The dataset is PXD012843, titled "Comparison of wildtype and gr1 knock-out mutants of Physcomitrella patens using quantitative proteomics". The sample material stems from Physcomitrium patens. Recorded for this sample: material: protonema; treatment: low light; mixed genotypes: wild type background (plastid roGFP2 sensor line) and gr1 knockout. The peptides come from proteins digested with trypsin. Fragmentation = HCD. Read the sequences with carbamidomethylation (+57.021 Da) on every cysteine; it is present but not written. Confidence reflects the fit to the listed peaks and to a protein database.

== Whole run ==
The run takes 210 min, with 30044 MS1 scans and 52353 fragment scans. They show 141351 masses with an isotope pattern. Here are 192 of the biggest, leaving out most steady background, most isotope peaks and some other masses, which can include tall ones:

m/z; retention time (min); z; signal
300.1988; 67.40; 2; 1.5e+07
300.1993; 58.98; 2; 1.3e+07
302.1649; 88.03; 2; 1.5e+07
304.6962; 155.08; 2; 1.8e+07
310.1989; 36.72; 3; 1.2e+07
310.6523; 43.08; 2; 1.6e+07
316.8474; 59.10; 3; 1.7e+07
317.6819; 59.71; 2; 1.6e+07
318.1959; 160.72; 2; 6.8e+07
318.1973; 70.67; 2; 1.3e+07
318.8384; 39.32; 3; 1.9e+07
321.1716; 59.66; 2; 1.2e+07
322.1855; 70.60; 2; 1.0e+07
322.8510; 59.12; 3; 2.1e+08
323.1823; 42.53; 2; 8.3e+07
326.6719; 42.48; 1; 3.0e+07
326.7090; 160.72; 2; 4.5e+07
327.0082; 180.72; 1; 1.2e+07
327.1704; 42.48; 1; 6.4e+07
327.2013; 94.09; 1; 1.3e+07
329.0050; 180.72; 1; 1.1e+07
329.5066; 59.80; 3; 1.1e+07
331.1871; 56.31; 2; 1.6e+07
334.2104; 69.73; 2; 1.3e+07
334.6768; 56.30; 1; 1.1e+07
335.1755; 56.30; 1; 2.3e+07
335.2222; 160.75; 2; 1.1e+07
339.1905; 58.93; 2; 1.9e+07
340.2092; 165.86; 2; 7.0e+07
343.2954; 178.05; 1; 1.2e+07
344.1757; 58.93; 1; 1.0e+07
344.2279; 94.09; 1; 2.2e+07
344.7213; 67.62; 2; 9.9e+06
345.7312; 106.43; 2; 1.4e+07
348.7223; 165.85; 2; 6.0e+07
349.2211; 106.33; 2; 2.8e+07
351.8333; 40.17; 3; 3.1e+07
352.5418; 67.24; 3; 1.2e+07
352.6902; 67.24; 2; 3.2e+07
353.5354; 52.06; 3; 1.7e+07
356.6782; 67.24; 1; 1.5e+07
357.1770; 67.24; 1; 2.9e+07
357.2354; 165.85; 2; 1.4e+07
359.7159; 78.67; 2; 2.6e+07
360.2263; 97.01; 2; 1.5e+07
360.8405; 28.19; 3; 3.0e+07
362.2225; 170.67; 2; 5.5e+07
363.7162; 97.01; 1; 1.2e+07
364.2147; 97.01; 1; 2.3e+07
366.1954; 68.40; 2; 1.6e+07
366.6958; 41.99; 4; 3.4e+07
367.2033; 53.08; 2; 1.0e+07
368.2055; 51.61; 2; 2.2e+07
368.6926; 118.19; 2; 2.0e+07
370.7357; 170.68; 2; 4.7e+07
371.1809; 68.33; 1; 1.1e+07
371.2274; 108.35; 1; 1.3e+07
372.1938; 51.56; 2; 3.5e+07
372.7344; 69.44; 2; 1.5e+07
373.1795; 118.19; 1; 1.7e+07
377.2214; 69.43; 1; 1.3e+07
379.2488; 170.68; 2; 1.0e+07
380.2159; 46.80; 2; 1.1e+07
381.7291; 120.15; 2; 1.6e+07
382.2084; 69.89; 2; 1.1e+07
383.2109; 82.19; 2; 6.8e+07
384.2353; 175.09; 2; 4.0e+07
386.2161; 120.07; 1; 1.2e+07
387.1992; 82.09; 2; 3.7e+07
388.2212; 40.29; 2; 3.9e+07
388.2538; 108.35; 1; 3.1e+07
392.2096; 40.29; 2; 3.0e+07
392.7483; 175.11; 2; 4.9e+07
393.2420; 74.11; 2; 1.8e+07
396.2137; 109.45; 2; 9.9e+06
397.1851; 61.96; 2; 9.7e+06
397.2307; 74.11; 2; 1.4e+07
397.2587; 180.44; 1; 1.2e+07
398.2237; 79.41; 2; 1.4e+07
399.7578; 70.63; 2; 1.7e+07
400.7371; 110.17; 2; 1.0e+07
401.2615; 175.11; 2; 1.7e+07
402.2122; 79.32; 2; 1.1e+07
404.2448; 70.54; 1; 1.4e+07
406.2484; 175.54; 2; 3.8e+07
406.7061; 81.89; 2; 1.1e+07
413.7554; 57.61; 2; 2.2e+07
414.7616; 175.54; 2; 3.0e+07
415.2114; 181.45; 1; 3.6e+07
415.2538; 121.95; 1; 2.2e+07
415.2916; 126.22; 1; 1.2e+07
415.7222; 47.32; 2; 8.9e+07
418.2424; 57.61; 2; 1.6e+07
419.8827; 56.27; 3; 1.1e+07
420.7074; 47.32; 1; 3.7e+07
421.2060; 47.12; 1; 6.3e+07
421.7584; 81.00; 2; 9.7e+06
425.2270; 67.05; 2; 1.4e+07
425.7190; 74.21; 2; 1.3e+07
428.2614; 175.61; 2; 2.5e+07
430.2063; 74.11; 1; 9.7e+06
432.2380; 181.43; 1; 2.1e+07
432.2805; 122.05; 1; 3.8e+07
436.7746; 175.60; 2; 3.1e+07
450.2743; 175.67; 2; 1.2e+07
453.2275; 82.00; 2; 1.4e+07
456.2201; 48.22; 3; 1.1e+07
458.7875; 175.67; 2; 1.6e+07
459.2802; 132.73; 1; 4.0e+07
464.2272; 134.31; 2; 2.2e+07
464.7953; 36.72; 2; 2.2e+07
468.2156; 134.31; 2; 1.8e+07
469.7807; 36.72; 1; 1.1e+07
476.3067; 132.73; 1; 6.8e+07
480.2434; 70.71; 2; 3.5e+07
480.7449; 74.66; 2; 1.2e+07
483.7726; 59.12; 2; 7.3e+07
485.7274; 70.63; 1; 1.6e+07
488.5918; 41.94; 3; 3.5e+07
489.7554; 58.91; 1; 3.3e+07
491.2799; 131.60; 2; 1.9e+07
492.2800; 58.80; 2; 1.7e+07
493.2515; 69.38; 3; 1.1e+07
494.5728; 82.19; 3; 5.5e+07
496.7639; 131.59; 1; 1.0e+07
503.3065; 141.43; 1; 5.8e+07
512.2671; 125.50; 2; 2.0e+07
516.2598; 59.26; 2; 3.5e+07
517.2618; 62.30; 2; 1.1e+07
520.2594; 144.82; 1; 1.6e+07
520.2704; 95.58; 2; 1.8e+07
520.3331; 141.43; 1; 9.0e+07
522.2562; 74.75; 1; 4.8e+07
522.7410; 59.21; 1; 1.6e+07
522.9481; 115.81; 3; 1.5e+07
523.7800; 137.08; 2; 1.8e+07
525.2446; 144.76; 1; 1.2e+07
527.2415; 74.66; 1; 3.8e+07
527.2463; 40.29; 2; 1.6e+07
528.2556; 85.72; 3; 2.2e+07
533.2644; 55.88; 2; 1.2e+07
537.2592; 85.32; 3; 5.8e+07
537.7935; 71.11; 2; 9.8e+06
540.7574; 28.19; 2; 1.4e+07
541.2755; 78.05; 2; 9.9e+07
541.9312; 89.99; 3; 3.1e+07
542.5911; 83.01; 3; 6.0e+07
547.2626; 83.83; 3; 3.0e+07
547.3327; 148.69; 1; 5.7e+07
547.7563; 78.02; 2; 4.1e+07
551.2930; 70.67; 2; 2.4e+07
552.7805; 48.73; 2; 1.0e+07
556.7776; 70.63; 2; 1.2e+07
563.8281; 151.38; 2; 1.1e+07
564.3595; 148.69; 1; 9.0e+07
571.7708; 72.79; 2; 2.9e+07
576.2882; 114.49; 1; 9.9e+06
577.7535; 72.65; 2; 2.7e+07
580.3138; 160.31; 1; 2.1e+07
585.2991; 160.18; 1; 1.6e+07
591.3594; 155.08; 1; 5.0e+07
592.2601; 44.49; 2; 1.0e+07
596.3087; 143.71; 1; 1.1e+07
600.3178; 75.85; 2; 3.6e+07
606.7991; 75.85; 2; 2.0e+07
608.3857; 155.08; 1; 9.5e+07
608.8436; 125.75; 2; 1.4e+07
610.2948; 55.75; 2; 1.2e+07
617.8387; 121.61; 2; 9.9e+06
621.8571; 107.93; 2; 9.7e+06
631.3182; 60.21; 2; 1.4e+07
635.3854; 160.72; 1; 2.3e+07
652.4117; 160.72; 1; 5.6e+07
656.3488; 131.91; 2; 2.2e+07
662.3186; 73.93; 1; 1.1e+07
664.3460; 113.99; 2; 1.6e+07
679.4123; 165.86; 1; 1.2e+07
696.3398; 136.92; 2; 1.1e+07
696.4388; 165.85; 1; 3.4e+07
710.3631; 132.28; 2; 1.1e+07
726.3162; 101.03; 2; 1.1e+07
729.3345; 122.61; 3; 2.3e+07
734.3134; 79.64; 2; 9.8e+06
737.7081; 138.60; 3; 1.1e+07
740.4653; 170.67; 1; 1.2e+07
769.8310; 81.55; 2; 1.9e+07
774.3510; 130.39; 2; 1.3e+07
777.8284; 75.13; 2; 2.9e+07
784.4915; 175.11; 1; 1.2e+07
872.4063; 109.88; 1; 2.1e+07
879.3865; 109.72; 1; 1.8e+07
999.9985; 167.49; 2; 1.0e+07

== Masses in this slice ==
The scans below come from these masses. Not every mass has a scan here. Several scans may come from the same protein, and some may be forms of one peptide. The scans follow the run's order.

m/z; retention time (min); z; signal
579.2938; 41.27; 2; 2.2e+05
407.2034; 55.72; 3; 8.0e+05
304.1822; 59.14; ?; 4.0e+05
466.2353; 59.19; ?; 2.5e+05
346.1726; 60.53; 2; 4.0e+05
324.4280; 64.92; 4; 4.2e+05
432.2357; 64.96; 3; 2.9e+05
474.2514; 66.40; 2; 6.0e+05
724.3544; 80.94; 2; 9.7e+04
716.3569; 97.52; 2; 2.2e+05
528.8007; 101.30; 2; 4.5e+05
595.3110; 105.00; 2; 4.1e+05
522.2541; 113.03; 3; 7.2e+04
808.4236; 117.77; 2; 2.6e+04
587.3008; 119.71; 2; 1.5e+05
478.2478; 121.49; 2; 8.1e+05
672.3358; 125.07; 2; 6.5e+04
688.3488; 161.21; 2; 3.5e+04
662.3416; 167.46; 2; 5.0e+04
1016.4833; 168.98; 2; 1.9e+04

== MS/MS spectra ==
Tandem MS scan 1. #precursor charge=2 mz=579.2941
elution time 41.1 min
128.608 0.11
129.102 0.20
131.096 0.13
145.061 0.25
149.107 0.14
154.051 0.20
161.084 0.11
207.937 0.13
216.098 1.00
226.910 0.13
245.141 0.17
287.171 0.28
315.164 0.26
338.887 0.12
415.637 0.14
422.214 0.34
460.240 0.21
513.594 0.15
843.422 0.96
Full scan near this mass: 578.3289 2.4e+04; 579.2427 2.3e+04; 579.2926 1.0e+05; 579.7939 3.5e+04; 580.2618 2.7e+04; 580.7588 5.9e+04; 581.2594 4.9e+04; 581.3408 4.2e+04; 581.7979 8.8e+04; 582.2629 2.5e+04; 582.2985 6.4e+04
Putative peptide: SGAVPAGSAPSEK
Match confidence: probable, 90%
Close rivals: none
Source protein: Adenylyl cyclase-associated protein (LOC112281372, A9T3S4)
Identified fragments:
128.608 0.11 = unassigned
129.102 0.20 = y1-H2O+
131.096 0.13 = unassigned
145.061 0.25 = b2+
149.107 0.14 = unassigned
154.051 0.20 = unassigned
161.084 0.11 = unassigned
207.937 0.13 = unassigned
216.098 1.00 = b3+
226.910 0.13 = unassigned
245.141 0.17 = unassigned
287.171 0.28 = a4+
315.164 0.26 = b4+
338.887 0.12 = unassigned
415.637 0.14 = unassigned
422.214 0.34 = y9++
460.240 0.21 = y4+
513.594 0.15 = unassigned
843.422 0.96 = y9+

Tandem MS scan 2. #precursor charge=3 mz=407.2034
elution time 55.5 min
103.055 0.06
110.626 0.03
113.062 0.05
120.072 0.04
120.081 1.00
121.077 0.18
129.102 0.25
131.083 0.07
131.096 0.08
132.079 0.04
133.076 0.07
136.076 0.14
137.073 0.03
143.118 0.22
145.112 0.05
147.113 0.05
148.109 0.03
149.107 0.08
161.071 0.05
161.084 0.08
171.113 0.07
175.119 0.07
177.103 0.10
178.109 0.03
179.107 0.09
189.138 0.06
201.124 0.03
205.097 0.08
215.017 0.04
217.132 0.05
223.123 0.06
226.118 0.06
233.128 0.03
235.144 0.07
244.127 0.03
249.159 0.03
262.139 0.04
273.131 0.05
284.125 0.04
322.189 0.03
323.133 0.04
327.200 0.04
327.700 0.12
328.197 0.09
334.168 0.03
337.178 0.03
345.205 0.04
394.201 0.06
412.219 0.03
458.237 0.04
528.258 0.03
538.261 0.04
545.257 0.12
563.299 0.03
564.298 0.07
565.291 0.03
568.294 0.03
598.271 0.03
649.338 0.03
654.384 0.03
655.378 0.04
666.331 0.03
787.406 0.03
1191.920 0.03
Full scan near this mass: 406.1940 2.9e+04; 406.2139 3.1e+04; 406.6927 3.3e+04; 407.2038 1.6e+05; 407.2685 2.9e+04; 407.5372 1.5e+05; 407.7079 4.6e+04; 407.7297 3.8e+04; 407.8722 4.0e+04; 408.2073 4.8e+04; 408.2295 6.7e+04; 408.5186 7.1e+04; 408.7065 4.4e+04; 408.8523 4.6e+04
Putative peptide: FGLDNKPADKD
Match confidence: favoured, 80%
Close rivals: none
Source protein: inorganic diphosphatase (LOC112282889, A0A2K1KKI7), if the peptide is right
Identified fragments:
103.055 0.06 = unassigned
110.626 0.03 = unassigned
113.062 0.05 = unassigned
120.072 0.04 = unassigned
120.081 1.00 = imm F
121.077 0.18 = unassigned
129.102 0.25 = unassigned
131.083 0.07 = unassigned
131.096 0.08 = unassigned
132.079 0.04 = unassigned
133.076 0.07 = unassigned
136.076 0.14 = unassigned
137.073 0.03 = unassigned
143.118 0.22 = unassigned
145.112 0.05 = unassigned
147.113 0.05 = unassigned
148.109 0.03 = unassigned
149.107 0.08 = unassigned
161.071 0.05 = unassigned
161.084 0.08 = unassigned
171.113 0.07 = unassigned
175.119 0.07 = unassigned
177.103 0.10 = a2+
178.109 0.03 = unassigned
179.107 0.09 = unassigned
189.138 0.06 = unassigned
201.124 0.03 = unassigned
205.097 0.08 = b2+
215.017 0.04 = unassigned
217.132 0.05 = unassigned
223.123 0.06 = unassigned
226.118 0.06 = unassigned
233.128 0.03 = unassigned
235.144 0.07 = unassigned
244.127 0.03 = y2-H2O+
249.159 0.03 = unassigned
262.139 0.04 = y2+
273.131 0.05 = y5++
284.125 0.04 = int(PAD)
322.189 0.03 = unassigned
323.133 0.04 = unassigned
327.200 0.04 = unassigned
327.700 0.12 = unassigned
328.197 0.09 = unassigned
334.168 0.03 = unassigned
337.178 0.03 = y6++
345.205 0.04 = unassigned
394.201 0.06 = y7++
412.219 0.03 = int(KPAD)
458.237 0.04 = unassigned
528.258 0.03 = y10-NH3++
538.261 0.04 = unassigned
545.257 0.12 = y5+
563.299 0.03 = unassigned
564.298 0.07 = unassigned
565.291 0.03 = unassigned
568.294 0.03 = unassigned
598.271 0.03 = unassigned
649.338 0.03 = unassigned
654.384 0.03 = unassigned
655.378 0.04 = unassigned
666.331 0.03 = unassigned
787.406 0.03 = unassigned
1191.920 0.03 = unassigned

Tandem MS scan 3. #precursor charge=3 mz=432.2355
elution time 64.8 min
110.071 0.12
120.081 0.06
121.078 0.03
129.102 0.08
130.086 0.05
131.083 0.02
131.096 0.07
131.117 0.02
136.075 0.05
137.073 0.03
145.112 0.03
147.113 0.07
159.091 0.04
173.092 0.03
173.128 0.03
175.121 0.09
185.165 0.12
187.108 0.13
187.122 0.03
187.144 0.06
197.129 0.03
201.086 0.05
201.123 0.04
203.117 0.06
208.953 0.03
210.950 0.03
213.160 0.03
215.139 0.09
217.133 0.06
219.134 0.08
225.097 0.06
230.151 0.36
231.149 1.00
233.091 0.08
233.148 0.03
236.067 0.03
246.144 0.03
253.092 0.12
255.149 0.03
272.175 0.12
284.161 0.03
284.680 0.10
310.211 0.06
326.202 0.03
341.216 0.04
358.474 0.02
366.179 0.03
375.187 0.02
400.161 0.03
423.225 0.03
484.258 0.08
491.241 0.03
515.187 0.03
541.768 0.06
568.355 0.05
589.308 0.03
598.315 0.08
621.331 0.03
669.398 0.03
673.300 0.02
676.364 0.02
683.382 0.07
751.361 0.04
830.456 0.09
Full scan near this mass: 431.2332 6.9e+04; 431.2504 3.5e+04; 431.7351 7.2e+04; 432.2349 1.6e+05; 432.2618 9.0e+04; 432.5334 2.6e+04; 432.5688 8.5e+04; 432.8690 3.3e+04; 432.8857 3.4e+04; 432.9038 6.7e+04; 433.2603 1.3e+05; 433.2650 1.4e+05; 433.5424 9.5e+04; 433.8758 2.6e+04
Putative peptide: VLDHFDARPPK
Match confidence: secure, 99%
Close rivals: none
Source protein: Glutamate decarboxylase (LOC112291391, A0A2K1JIQ4)
Identified fragments:
110.071 0.12 = imm H
120.081 0.06 = imm F
121.078 0.03 = unassigned
129.102 0.08 = y1-H2O+
130.086 0.05 = y1-NH3+
131.083 0.02 = unassigned
131.096 0.07 = unassigned
131.117 0.02 = unassigned
136.075 0.05 = unassigned
137.073 0.03 = unassigned
145.112 0.03 = unassigned
147.113 0.07 = y1+
159.091 0.04 = unassigned
173.092 0.03 = unassigned
173.128 0.03 = unassigned
175.121 0.09 = unassigned
185.165 0.12 = a2+
187.108 0.13 = unassigned
187.122 0.03 = unassigned
187.144 0.06 = unassigned
197.129 0.03 = unassigned
201.086 0.05 = unassigned
201.123 0.04 = unassigned
203.117 0.06 = unassigned
208.953 0.03 = unassigned
210.950 0.03 = unassigned
213.160 0.03 = b2+
215.139 0.09 = unassigned
217.133 0.06 = unassigned
219.134 0.08 = unassigned
225.097 0.06 = unassigned
230.151 0.36 = unassigned
231.149 1.00 = unassigned
233.091 0.08 = unassigned
233.148 0.03 = unassigned
236.067 0.03 = unassigned
246.144 0.03 = unassigned
253.092 0.12 = unassigned
255.149 0.03 = unassigned
272.175 0.12 = unassigned
284.161 0.03 = unassigned
284.680 0.10 = y5++
310.211 0.06 = unassigned
326.202 0.03 = unassigned
341.216 0.04 = y3+
358.474 0.02 = unassigned
366.179 0.03 = int(LDH)
375.187 0.02 = unassigned
400.161 0.03 = int(DHF)
423.225 0.03 = unassigned
484.258 0.08 = y8++
491.241 0.03 = unassigned
515.187 0.03 = int(DHFD)
541.768 0.06 = y9++
568.355 0.05 = y5+
589.308 0.03 = y10-H2O++
598.315 0.08 = y10++
621.331 0.03 = unassigned
669.398 0.03 = unassigned
673.300 0.02 = unassigned
676.364 0.02 = unassigned
683.382 0.07 = y6+
751.361 0.04 = unassigned
830.456 0.09 = y7+

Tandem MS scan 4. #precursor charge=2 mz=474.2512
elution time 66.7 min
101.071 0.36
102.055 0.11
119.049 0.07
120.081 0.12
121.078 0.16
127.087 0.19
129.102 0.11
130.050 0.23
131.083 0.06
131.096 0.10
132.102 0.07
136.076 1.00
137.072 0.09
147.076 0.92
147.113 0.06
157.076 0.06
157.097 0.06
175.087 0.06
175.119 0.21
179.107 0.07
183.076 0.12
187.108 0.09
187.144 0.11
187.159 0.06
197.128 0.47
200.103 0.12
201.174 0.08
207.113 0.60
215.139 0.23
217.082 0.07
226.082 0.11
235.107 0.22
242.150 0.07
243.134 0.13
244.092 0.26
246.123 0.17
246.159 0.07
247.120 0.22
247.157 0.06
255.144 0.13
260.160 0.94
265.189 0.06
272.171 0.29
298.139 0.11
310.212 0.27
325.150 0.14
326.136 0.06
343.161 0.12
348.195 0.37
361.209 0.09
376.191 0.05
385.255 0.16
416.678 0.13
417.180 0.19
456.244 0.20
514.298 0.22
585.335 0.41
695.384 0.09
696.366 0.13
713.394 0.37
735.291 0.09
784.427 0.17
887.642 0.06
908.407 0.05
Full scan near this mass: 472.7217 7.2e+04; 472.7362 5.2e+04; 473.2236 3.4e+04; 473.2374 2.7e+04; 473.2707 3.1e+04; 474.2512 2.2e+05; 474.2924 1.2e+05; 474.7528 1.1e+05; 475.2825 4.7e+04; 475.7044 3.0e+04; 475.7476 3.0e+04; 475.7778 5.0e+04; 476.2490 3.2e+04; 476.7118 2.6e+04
Putative peptide: YAQAELPR
Match confidence: secure, 99%
Close rivals: none
Source protein: Glutamate decarboxylase (LOC112291391, A0A2K1JIQ4)
Identified fragments:
101.071 0.36 = imm Q
102.055 0.11 = imm E
119.049 0.07 = unassigned
120.081 0.12 = unassigned
121.078 0.16 = unassigned
127.087 0.19 = unassigned
129.102 0.11 = unassigned
130.050 0.23 = unassigned
131.083 0.06 = unassigned
131.096 0.10 = unassigned
132.102 0.07 = unassigned
136.076 1.00 = imm Y
137.072 0.09 = unassigned
147.076 0.92 = unassigned
147.113 0.06 = unassigned
157.076 0.06 = unassigned
157.097 0.06 = unassigned
175.087 0.06 = unassigned
175.119 0.21 = y1+
179.107 0.07 = unassigned
183.076 0.12 = unassigned
187.108 0.09 = unassigned
187.144 0.11 = unassigned
187.159 0.06 = unassigned
197.128 0.47 = unassigned
200.103 0.12 = unassigned
201.174 0.08 = unassigned
207.113 0.60 = a2+
215.139 0.23 = unassigned
217.082 0.07 = unassigned
226.082 0.11 = unassigned
235.107 0.22 = b2+
242.150 0.07 = unassigned
243.134 0.13 = unassigned
244.092 0.26 = unassigned
246.123 0.17 = unassigned
246.159 0.07 = unassigned
247.120 0.22 = unassigned
247.157 0.06 = unassigned
255.144 0.13 = y2-NH3+
260.160 0.94 = unassigned
265.189 0.06 = unassigned
272.171 0.29 = y2+
298.139 0.11 = unassigned
310.212 0.27 = unassigned
325.150 0.14 = unassigned
326.136 0.06 = unassigned
343.161 0.12 = unassigned
348.195 0.37 = y6-H2O++
361.209 0.09 = unassigned
376.191 0.05 = unassigned
385.255 0.16 = y3+
416.678 0.13 = unassigned
417.180 0.19 = b4-NH3+
456.244 0.20 = unassigned
514.298 0.22 = y4+
585.335 0.41 = y5+
695.384 0.09 = y6-H2O+
696.366 0.13 = y6-NH3+
713.394 0.37 = y6+
735.291 0.09 = unassigned
784.427 0.17 = y7+
887.642 0.06 = unassigned
908.407 0.05 = unassigned

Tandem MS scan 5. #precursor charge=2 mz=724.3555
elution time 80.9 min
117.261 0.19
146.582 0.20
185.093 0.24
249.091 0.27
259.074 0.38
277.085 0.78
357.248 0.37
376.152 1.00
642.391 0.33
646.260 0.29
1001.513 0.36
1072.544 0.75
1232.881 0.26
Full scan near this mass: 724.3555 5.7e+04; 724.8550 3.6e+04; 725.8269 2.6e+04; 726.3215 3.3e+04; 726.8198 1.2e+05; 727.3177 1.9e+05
Putative peptide: M[Oxidation]EVATEEPSTPIK
Match confidence: probable, 90%
Close rivals: none
Source protein: inorganic diphosphatase (LOC112282889, A0A2K1KKI7)
Identified fragments:
117.261 0.19 = unassigned
146.582 0.20 = unassigned
185.093 0.24 = int(PS)
249.091 0.27 = a2+
259.074 0.38 = b2-H2O+
277.085 0.78 = b2+
357.248 0.37 = y3+
376.152 1.00 = b3+
642.391 0.33 = y6+
646.260 0.29 = unassigned
1001.513 0.36 = y9+
1072.544 0.75 = y10+
1232.881 0.26 = unassigned

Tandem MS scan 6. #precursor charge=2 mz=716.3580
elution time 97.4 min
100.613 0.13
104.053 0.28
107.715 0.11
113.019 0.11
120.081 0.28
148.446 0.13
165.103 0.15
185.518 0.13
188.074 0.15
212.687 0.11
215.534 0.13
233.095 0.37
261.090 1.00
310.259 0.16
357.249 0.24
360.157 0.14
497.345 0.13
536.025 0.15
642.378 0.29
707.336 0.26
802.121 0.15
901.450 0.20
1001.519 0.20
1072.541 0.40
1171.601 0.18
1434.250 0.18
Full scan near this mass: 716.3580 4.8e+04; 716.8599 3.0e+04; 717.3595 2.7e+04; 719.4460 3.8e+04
Against scan 5, this peptide measures about 16.00 Da lighter. Shared peaks include that scan's y3+, y6+, y9+ and y10+. Shifted by that mass: scan 5's b2+ to 261.090, b3+ to 360.157.
Putative peptide: MEVATEEPSTPIK
Match confidence: probable, 90%
Close rivals: none
Source protein: inorganic diphosphatase (LOC112282889, A0A2K1KKI7)
Identified fragments:
100.613 0.13 = unassigned
104.053 0.28 = imm M
107.715 0.11 = unassigned
113.019 0.11 = unassigned
120.081 0.28 = unassigned
148.446 0.13 = unassigned
165.103 0.15 = unassigned
185.518 0.13 = unassigned
188.074 0.15 = unassigned
212.687 0.11 = unassigned
215.534 0.13 = unassigned
233.095 0.37 = a2+
261.090 1.00 = b2+
310.259 0.16 = unassigned
357.249 0.24 = y3+
360.157 0.14 = b3+
497.345 0.13 = unassigned
536.025 0.15 = unassigned
642.378 0.29 = y6+
707.336 0.26 = precursor-H2O++
802.121 0.15 = unassigned
901.450 0.20 = unassigned
1001.519 0.20 = y9+
1072.541 0.40 = y10+
1171.601 0.18 = y11+
1434.250 0.18 = unassigned

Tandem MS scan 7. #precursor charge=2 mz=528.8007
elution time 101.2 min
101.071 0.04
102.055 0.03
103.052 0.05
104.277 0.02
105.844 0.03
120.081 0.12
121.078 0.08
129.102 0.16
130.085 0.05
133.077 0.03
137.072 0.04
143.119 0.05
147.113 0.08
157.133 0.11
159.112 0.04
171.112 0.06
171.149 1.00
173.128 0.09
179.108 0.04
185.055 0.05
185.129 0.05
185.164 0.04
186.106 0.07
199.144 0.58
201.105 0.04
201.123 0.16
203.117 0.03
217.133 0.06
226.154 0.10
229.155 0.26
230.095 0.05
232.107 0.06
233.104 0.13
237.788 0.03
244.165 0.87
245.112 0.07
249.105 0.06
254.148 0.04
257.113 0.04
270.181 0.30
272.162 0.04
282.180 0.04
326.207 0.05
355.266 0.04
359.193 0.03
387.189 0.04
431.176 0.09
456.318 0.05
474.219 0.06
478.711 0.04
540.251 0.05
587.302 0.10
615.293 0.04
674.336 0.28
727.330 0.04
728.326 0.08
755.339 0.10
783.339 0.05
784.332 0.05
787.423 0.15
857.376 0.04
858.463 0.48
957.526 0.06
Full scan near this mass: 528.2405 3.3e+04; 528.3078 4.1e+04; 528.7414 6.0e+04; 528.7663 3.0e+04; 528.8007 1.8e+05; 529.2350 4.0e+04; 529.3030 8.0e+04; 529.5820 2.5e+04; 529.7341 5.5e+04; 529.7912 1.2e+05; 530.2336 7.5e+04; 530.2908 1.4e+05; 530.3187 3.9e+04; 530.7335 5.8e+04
Putative peptide: VVAISIDDPK
Match confidence: secure, 99%
Close rivals: none
Source protein: inorganic diphosphatase (LOC112282889, A0A2K1KKI7)
Identified fragments:
101.071 0.04 = unassigned
102.055 0.03 = unassigned
103.052 0.05 = unassigned
104.277 0.02 = unassigned
105.844 0.03 = unassigned
120.081 0.12 = unassigned
121.078 0.08 = unassigned
129.102 0.16 = y1-H2O+
130.085 0.05 = y1-NH3+
133.077 0.03 = unassigned
137.072 0.04 = unassigned
143.119 0.05 = int(VA-CO)
147.113 0.08 = y1+
157.133 0.11 = int(AI-CO)
159.112 0.04 = unassigned
171.112 0.06 = int(VA)
171.149 1.00 = a2+
173.128 0.09 = int(IS-CO)
179.108 0.04 = unassigned
185.055 0.05 = unassigned
185.129 0.05 = int(AI)
185.164 0.04 = unassigned
186.106 0.07 = unassigned
199.144 0.58 = b2+
201.105 0.04 = unassigned
201.123 0.16 = int(IS)
203.117 0.03 = unassigned
217.133 0.06 = unassigned
226.154 0.10 = y2-H2O+
229.155 0.26 = unassigned
230.095 0.05 = unassigned
232.107 0.06 = unassigned
233.104 0.13 = unassigned
237.788 0.03 = unassigned
244.165 0.87 = y2+
245.112 0.07 = unassigned
249.105 0.06 = unassigned
254.148 0.04 = int(AIS-H2O)
257.113 0.04 = unassigned
270.181 0.30 = b3+
272.162 0.04 = int(AIS)
282.180 0.04 = unassigned
326.207 0.05 = unassigned
355.266 0.04 = unassigned
359.193 0.03 = y3+
387.189 0.04 = unassigned
431.176 0.09 = int(SIDD)
456.318 0.05 = unassigned
474.219 0.06 = y4+
478.711 0.04 = unassigned
540.251 0.05 = unassigned
587.302 0.10 = y5+
615.293 0.04 = unassigned
674.336 0.28 = y6+
727.330 0.04 = unassigned
728.326 0.08 = unassigned
755.339 0.10 = unassigned
783.339 0.05 = unassigned
784.332 0.05 = unassigned
787.423 0.15 = y7+
857.376 0.04 = unassigned
858.463 0.48 = y8+
957.526 0.06 = y9+

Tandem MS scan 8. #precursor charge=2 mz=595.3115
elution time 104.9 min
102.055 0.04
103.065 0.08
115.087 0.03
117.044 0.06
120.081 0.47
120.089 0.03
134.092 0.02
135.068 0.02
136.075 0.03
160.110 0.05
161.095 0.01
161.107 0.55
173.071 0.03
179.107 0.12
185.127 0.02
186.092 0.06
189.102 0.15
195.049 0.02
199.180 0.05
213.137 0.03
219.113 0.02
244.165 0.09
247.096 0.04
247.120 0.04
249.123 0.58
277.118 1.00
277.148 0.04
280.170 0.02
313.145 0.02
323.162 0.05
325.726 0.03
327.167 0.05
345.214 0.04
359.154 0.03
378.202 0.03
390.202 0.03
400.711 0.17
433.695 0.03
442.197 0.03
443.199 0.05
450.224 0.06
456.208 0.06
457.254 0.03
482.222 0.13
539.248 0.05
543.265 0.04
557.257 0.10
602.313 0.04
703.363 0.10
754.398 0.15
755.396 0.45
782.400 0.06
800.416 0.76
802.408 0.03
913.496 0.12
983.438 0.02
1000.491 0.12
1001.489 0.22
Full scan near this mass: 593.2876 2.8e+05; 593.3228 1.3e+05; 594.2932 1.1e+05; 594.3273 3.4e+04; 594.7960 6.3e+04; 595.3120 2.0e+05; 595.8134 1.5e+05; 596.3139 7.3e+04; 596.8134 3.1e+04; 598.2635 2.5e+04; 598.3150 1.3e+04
Putative peptide: FEIPTQETPK
Match confidence: secure, 99%
Close rivals: none
Source protein: Glutamate decarboxylase (LOC112291391, A0A2K1JIQ4)
Identified fragments:
102.055 0.04 = imm E
103.065 0.08 = unassigned
115.087 0.03 = unassigned
117.044 0.06 = unassigned
120.081 0.47 = imm F
120.089 0.03 = unassigned
134.092 0.02 = unassigned
135.068 0.02 = unassigned
136.075 0.03 = unassigned
160.110 0.05 = unassigned
161.095 0.01 = unassigned
161.107 0.55 = unassigned
173.071 0.03 = unassigned
179.107 0.12 = unassigned
185.127 0.02 = unassigned
186.092 0.06 = unassigned
189.102 0.15 = unassigned
195.049 0.02 = unassigned
199.180 0.05 = unassigned
213.137 0.03 = unassigned
219.113 0.02 = unassigned
244.165 0.09 = y2+
247.096 0.04 = unassigned
247.120 0.04 = unassigned
249.123 0.58 = a2+
277.118 1.00 = b2+
277.148 0.04 = unassigned
280.170 0.02 = unassigned
313.145 0.02 = unassigned
323.162 0.05 = unassigned
325.726 0.03 = unassigned
327.167 0.05 = int(PTQ)
345.214 0.04 = y3+
359.154 0.03 = int(TQE)
378.202 0.03 = unassigned
390.202 0.03 = b3+
400.711 0.17 = y7++
433.695 0.03 = unassigned
442.197 0.03 = unassigned
443.199 0.05 = unassigned
450.224 0.06 = unassigned
456.208 0.06 = int(PTQE)
457.254 0.03 = y8++
482.222 0.13 = unassigned
539.248 0.05 = unassigned
543.265 0.04 = unassigned
557.257 0.10 = int(PTQET)
602.313 0.04 = y5+
703.363 0.10 = y6+
754.398 0.15 = unassigned
755.396 0.45 = unassigned
782.400 0.06 = y7-H2O+
800.416 0.76 = y7+
802.408 0.03 = unassigned
913.496 0.12 = y8+
983.438 0.02 = unassigned
1000.491 0.12 = unassigned
1001.489 0.22 = unassigned

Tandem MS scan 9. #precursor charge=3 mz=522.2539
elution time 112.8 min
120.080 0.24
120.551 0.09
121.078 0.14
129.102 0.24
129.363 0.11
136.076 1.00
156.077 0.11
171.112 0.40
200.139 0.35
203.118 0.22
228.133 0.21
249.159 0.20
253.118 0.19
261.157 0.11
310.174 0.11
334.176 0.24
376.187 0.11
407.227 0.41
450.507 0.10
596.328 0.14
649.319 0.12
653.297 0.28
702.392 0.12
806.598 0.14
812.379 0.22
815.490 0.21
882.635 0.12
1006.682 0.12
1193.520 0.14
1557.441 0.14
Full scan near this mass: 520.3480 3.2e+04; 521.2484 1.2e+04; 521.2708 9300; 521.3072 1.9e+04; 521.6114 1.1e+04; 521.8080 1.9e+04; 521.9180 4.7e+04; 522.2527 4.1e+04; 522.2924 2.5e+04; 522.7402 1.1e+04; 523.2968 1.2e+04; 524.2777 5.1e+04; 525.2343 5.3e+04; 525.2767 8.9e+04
Putative peptide: LKEDYYVMDPYK isolated at M+1
Match confidence: secure, 99%
Close rivals: none
Source protein: a variant or close relative of Glutamate decarboxylase (LOC112291391, A0A2K1JIQ4)
Identified fragments:
120.080 0.24 = unassigned
120.551 0.09 = unassigned
121.078 0.14 = unassigned
129.102 0.24 = y1-H2O+
129.363 0.11 = unassigned
136.076 1.00 = imm Y
156.077 0.11 = unassigned
171.112 0.40 = unassigned
200.139 0.35 = unassigned
203.118 0.22 = unassigned
228.133 0.21 = unassigned
249.159 0.20 = unassigned
253.118 0.19 = y4-NH3++
261.157 0.11 = unassigned
310.174 0.11 = y2+
334.176 0.24 = unassigned
376.187 0.11 = unassigned
407.227 0.41 = y3+
450.507 0.10 = unassigned
596.328 0.14 = unassigned
649.319 0.12 = b5+
653.297 0.28 = y5+
702.392 0.12 = unassigned
806.598 0.14 = unassigned
812.379 0.22 = b6+
815.490 0.21 = unassigned
882.635 0.12 = unassigned
1006.682 0.12 = unassigned
1193.520 0.14 = y9+
1557.441 0.14 = unassigned

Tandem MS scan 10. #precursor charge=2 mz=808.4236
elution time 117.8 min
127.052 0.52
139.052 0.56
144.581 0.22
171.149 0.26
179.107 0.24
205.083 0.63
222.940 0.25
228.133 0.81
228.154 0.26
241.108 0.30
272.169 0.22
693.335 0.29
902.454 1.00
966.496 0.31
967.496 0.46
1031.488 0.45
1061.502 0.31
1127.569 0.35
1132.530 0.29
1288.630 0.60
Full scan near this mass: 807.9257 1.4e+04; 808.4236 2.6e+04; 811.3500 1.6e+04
Putative peptide: no reliable match

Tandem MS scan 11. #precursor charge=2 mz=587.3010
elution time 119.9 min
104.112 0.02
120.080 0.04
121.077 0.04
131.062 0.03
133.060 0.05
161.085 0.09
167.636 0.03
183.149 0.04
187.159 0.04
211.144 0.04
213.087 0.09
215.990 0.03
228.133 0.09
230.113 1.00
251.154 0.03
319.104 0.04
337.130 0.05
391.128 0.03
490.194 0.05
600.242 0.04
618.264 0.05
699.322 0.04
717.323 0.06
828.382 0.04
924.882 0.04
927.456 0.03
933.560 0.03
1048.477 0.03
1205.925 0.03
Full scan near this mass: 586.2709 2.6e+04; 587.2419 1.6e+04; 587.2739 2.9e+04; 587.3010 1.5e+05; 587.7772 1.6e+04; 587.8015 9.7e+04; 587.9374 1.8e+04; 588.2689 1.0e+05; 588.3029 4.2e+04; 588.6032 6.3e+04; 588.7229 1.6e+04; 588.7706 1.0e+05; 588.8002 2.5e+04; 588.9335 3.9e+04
Putative peptide: NIILDSCKPN
Match confidence: outside chance, 35%
Close rivals: none
Source protein: Adenylyl cyclase-associated protein (LOC112281372, A9T3S4), if the peptide is right
Identified fragments:
104.112 0.02 = unassigned
120.080 0.04 = unassigned
121.077 0.04 = unassigned
131.062 0.03 = unassigned
133.060 0.05 = y1+
161.085 0.09 = unassigned
167.636 0.03 = unassigned
183.149 0.04 = unassigned
187.159 0.04 = unassigned
211.144 0.04 = unassigned
213.087 0.09 = y2-NH3+
215.990 0.03 = unassigned
228.133 0.09 = b2+
230.113 1.00 = y2+
251.154 0.03 = unassigned
319.104 0.04 = unassigned
337.130 0.05 = unassigned
391.128 0.03 = unassigned
490.194 0.05 = unassigned
600.242 0.04 = unassigned
618.264 0.05 = unassigned
699.322 0.04 = unassigned
717.323 0.06 = unassigned
828.382 0.04 = unassigned
924.882 0.04 = unassigned
927.456 0.03 = b8-NH3+
933.560 0.03 = unassigned
1048.477 0.03 = unassigned
1205.925 0.03 = unassigned

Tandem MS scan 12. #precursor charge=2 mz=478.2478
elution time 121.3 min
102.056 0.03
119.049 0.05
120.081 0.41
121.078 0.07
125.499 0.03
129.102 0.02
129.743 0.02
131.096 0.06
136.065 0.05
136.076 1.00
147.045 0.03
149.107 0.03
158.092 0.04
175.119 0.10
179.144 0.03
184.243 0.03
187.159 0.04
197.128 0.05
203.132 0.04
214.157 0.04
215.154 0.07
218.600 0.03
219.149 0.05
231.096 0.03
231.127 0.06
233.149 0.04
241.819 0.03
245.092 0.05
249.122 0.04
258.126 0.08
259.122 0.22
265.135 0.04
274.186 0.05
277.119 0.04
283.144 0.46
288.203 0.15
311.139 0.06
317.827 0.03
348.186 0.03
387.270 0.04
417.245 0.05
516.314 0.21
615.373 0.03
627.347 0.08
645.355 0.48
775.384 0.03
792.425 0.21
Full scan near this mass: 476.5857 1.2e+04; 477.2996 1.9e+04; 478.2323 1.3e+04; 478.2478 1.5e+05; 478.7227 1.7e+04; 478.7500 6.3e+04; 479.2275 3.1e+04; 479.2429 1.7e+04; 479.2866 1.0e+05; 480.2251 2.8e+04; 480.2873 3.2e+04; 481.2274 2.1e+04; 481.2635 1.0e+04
Putative peptide: YFEVELR
Match confidence: favoured, 75%
Close rivals: YFEVEIR (outside chance, 20%)
These differ only by I and L, which have the same mass.
Source protein: Glutamate decarboxylase (LOC112291391, A0A2K1JIQ4)
Identified fragments under the best match:
102.056 0.03 = imm E
119.049 0.05 = unassigned
120.081 0.41 = imm F
121.078 0.07 = unassigned
125.499 0.03 = unassigned
129.102 0.02 = unassigned
129.743 0.02 = unassigned
131.096 0.06 = unassigned
136.065 0.05 = unassigned
136.076 1.00 = imm Y
147.045 0.03 = unassigned
149.107 0.03 = unassigned
158.092 0.04 = y1-NH3+
175.119 0.10 = y1+
179.144 0.03 = unassigned
184.243 0.03 = unassigned
187.159 0.04 = unassigned
197.128 0.05 = unassigned
203.132 0.04 = unassigned
214.157 0.04 = unassigned
215.154 0.07 = unassigned
218.600 0.03 = unassigned
219.149 0.05 = unassigned
231.096 0.03 = unassigned
231.127 0.06 = unassigned
233.149 0.04 = unassigned
241.819 0.03 = unassigned
245.092 0.05 = unassigned
249.122 0.04 = int(FE-CO)
258.126 0.08 = unassigned
259.122 0.22 = unassigned
265.135 0.04 = unassigned
274.186 0.05 = unassigned
277.119 0.04 = int(FE)
283.144 0.46 = a2+
288.203 0.15 = y2+
311.139 0.06 = b2+
317.827 0.03 = unassigned
348.186 0.03 = unassigned
387.270 0.04 = unassigned
417.245 0.05 = y3+
516.314 0.21 = y4+
615.373 0.03 = unassigned
627.347 0.08 = y5-H2O+
645.355 0.48 = y5+
775.384 0.03 = unassigned
792.425 0.21 = y6+

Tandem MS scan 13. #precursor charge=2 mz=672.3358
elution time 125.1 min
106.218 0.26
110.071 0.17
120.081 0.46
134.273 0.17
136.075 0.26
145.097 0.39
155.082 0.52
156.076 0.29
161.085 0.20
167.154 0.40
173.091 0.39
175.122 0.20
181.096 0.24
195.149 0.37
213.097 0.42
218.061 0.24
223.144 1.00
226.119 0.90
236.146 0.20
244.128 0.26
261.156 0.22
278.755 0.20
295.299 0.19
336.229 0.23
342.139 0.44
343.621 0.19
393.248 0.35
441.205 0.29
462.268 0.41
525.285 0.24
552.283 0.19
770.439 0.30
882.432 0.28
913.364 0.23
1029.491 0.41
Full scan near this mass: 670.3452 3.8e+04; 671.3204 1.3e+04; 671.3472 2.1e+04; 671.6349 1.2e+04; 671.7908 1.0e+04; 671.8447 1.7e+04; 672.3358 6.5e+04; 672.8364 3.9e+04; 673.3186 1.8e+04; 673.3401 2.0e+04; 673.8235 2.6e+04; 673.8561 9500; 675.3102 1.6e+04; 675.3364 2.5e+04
Putative peptide: ATAAFNDIVVEGH
Match confidence: secure, 99%
Close rivals: none
Source protein: Glutamate decarboxylase (LOC112291391, A0A2K1JIQ4)
Identified fragments:
106.218 0.26 = unassigned
110.071 0.17 = imm H
120.081 0.46 = imm F
134.273 0.17 = unassigned
136.075 0.26 = unassigned
145.097 0.39 = a2+
155.082 0.52 = b2-H2O+
156.076 0.29 = y1+
161.085 0.20 = unassigned
167.154 0.40 = unassigned
173.091 0.39 = b2+
175.122 0.20 = unassigned
181.096 0.24 = unassigned
195.149 0.37 = unassigned
213.097 0.42 = y2+
218.061 0.24 = unassigned
223.144 1.00 = unassigned
226.119 0.90 = b3-H2O+
236.146 0.20 = unassigned
244.128 0.26 = b3+
261.156 0.22 = unassigned
278.755 0.20 = unassigned
295.299 0.19 = unassigned
336.229 0.23 = unassigned
342.139 0.44 = y3+
343.621 0.19 = unassigned
393.248 0.35 = unassigned
441.205 0.29 = y4+
462.268 0.41 = unassigned
525.285 0.24 = unassigned
552.283 0.19 = unassigned
770.439 0.30 = unassigned
882.432 0.28 = y8+
913.364 0.23 = unassigned
1029.491 0.41 = y9+

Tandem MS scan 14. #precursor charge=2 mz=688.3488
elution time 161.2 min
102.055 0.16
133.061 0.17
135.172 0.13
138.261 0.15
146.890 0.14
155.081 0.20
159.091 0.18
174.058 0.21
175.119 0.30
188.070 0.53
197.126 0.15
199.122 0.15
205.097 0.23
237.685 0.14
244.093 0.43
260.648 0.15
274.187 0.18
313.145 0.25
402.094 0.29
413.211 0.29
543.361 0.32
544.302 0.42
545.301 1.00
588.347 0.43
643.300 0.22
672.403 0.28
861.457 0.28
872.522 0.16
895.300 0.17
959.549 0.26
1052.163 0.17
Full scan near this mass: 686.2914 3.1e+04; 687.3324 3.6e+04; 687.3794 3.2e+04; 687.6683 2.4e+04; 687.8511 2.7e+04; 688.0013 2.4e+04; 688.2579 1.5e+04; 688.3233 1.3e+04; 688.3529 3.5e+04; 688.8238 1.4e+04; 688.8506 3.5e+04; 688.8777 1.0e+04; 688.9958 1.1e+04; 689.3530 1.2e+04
Putative peptide: [Acetyl]-MDQSSLEAVVVR
Match confidence: secure, 99%
Close rivals: none
Source protein: Adenylyl cyclase-associated protein (LOC112281372, A9T3S4)
Identified fragments:
102.055 0.16 = imm E
133.061 0.17 = unassigned
135.172 0.13 = unassigned
138.261 0.15 = unassigned
146.890 0.14 = unassigned
155.081 0.20 = unassigned
159.091 0.18 = unassigned
174.058 0.21 = b1+
175.119 0.30 = y1+
188.070 0.53 = unassigned
197.126 0.15 = unassigned
199.122 0.15 = unassigned
205.097 0.23 = unassigned
237.685 0.14 = unassigned
244.093 0.43 = unassigned
260.648 0.15 = unassigned
274.187 0.18 = y2+
313.145 0.25 = unassigned
402.094 0.29 = unassigned
413.211 0.29 = unassigned
543.361 0.32 = y5+
544.302 0.42 = unassigned
545.301 1.00 = unassigned
588.347 0.43 = unassigned
643.300 0.22 = unassigned
672.403 0.28 = y6+
861.457 0.28 = unassigned
872.522 0.16 = y8+
895.300 0.17 = unassigned
959.549 0.26 = y9+
1052.163 0.17 = unassigned

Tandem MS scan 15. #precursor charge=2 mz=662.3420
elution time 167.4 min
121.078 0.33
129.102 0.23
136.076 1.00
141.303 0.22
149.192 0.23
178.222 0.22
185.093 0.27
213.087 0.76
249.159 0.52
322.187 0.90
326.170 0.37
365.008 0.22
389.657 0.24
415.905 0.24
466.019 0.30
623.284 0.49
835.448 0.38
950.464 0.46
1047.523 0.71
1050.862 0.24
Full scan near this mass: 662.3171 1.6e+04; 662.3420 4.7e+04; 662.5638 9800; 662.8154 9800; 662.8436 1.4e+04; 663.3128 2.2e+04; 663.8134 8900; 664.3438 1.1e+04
Putative peptide: IYPDIVWDFR
Match confidence: uncertain, 50%
Close rivals: LYPDIVWDFR (outside chance, 30%); LYPDLVWDFR (outside chance, 15%)
These differ only by I and L, which have the same mass.
Source protein: Glutamate decarboxylase (LOC112291391, A0A2K1JIQ4)
Identified fragments under the best match:
121.078 0.33 = unassigned
129.102 0.23 = unassigned
136.076 1.00 = imm Y
141.303 0.22 = unassigned
149.192 0.23 = unassigned
178.222 0.22 = unassigned
185.093 0.27 = int(PD-CO)
213.087 0.76 = int(PD)
249.159 0.52 = a2+
322.187 0.90 = y2+
326.170 0.37 = int(PDI)
365.008 0.22 = unassigned
389.657 0.24 = unassigned
415.905 0.24 = unassigned
466.019 0.30 = unassigned
623.284 0.49 = y4+
835.448 0.38 = y6+
950.464 0.46 = y7+
1047.523 0.71 = y8+
1050.862 0.24 = unassigned

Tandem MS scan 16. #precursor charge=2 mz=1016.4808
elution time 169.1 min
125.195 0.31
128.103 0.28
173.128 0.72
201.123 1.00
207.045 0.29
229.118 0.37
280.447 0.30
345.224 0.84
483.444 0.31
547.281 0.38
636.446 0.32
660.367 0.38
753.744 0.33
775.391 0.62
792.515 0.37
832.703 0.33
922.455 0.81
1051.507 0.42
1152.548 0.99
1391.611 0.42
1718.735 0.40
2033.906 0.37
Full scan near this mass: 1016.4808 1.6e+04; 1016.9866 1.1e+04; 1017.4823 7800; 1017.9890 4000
Putative peptide: SLLDSSNYTEFDISDGLR
Match confidence: secure, 99%
Close rivals: none
Source protein: Glutamate decarboxylase (LOC112291391, A0A2K1JIQ4)
Identified fragments:
125.195 0.31 = unassigned
128.103 0.28 = unassigned
173.128 0.72 = a2+
201.123 1.00 = b2+
207.045 0.29 = unassigned
229.118 0.37 = int(LD)
280.447 0.30 = unassigned
345.224 0.84 = y3+
483.444 0.31 = unassigned
547.281 0.38 = y5+
636.446 0.32 = unassigned
660.367 0.38 = y6+
753.744 0.33 = unassigned
775.391 0.62 = y7+
792.515 0.37 = unassigned
832.703 0.33 = unassigned
922.455 0.81 = y8+
1051.507 0.42 = y9+
1152.548 0.99 = y10+
1391.611 0.42 = unassigned
1718.735 0.40 = y15+
2033.906 0.37 = unassigned

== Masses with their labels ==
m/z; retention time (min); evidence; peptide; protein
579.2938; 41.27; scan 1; SGAVPAGSAPSEK; Adenylyl cyclase-associated protein (A9T3S4)
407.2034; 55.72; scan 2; FGLDNKPADKD (uncertain); inorganic diphosphatase (A0A2K1KKI7), if the peptide is right
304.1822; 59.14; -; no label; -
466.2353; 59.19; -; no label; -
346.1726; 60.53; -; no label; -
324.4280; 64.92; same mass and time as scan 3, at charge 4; VLDHFDARPPK; Glutamate decarboxylase (A0A2K1JIQ4)
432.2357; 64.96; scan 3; VLDHFDARPPK; Glutamate decarboxylase (A0A2K1JIQ4)
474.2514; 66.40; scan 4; YAQAELPR; Glutamate decarboxylase (A0A2K1JIQ4)
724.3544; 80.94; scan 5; M[Oxidation]EVATEEPSTPIK; inorganic diphosphatase (A0A2K1KKI7)
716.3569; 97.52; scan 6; MEVATEEPSTPIK; inorganic diphosphatase (A0A2K1KKI7)
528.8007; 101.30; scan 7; VVAISIDDPK; inorganic diphosphatase (A0A2K1KKI7)
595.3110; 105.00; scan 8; FEIPTQETPK; Glutamate decarboxylase (A0A2K1JIQ4)
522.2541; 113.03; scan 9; LKEDYYVMDPYK isolated at M+1; a variant or close relative of Glutamate decarboxylase (A0A2K1JIQ4)
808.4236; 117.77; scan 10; no label; -
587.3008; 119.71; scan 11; NIILDSCKPN (only a guess); Adenylyl cyclase-associated protein (A9T3S4), if the peptide is right
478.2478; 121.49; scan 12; YFEVELR (I or L uncertain); Glutamate decarboxylase (A0A2K1JIQ4)
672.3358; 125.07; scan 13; ATAAFNDIVVEGH; Glutamate decarboxylase (A0A2K1JIQ4)
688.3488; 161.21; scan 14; [Acetyl]-MDQSSLEAVVVR; Adenylyl cyclase-associated protein (A9T3S4)
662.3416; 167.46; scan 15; IYPDIVWDFR (I or L uncertain); Glutamate decarboxylase (A0A2K1JIQ4)
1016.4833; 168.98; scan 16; SLLDSSNYTEFDISDGLR; Glutamate decarboxylase (A0A2K1JIQ4)

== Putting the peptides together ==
- Scans 1 and 14: 2 peptides of Adenylyl cyclase-associated protein (LOC112281372, A9T3S4). These scans cover residues 1-12 and 327-339 of its 512 residues. Scan 11 may belong here too.
- Scans 3, 4, 8, 9, 12, 13, 15 and 16: 8 peptides of Glutamate decarboxylase (LOC112291391, A0A2K1JIQ4) or of its close relatives.
- Scans 5, 6 and 7: 2 peptides of inorganic diphosphatase (LOC112282889, A0A2K1KKI7). These scans cover residues 124-136 and 218-227 of its 305 residues. Scan 2 may belong here too.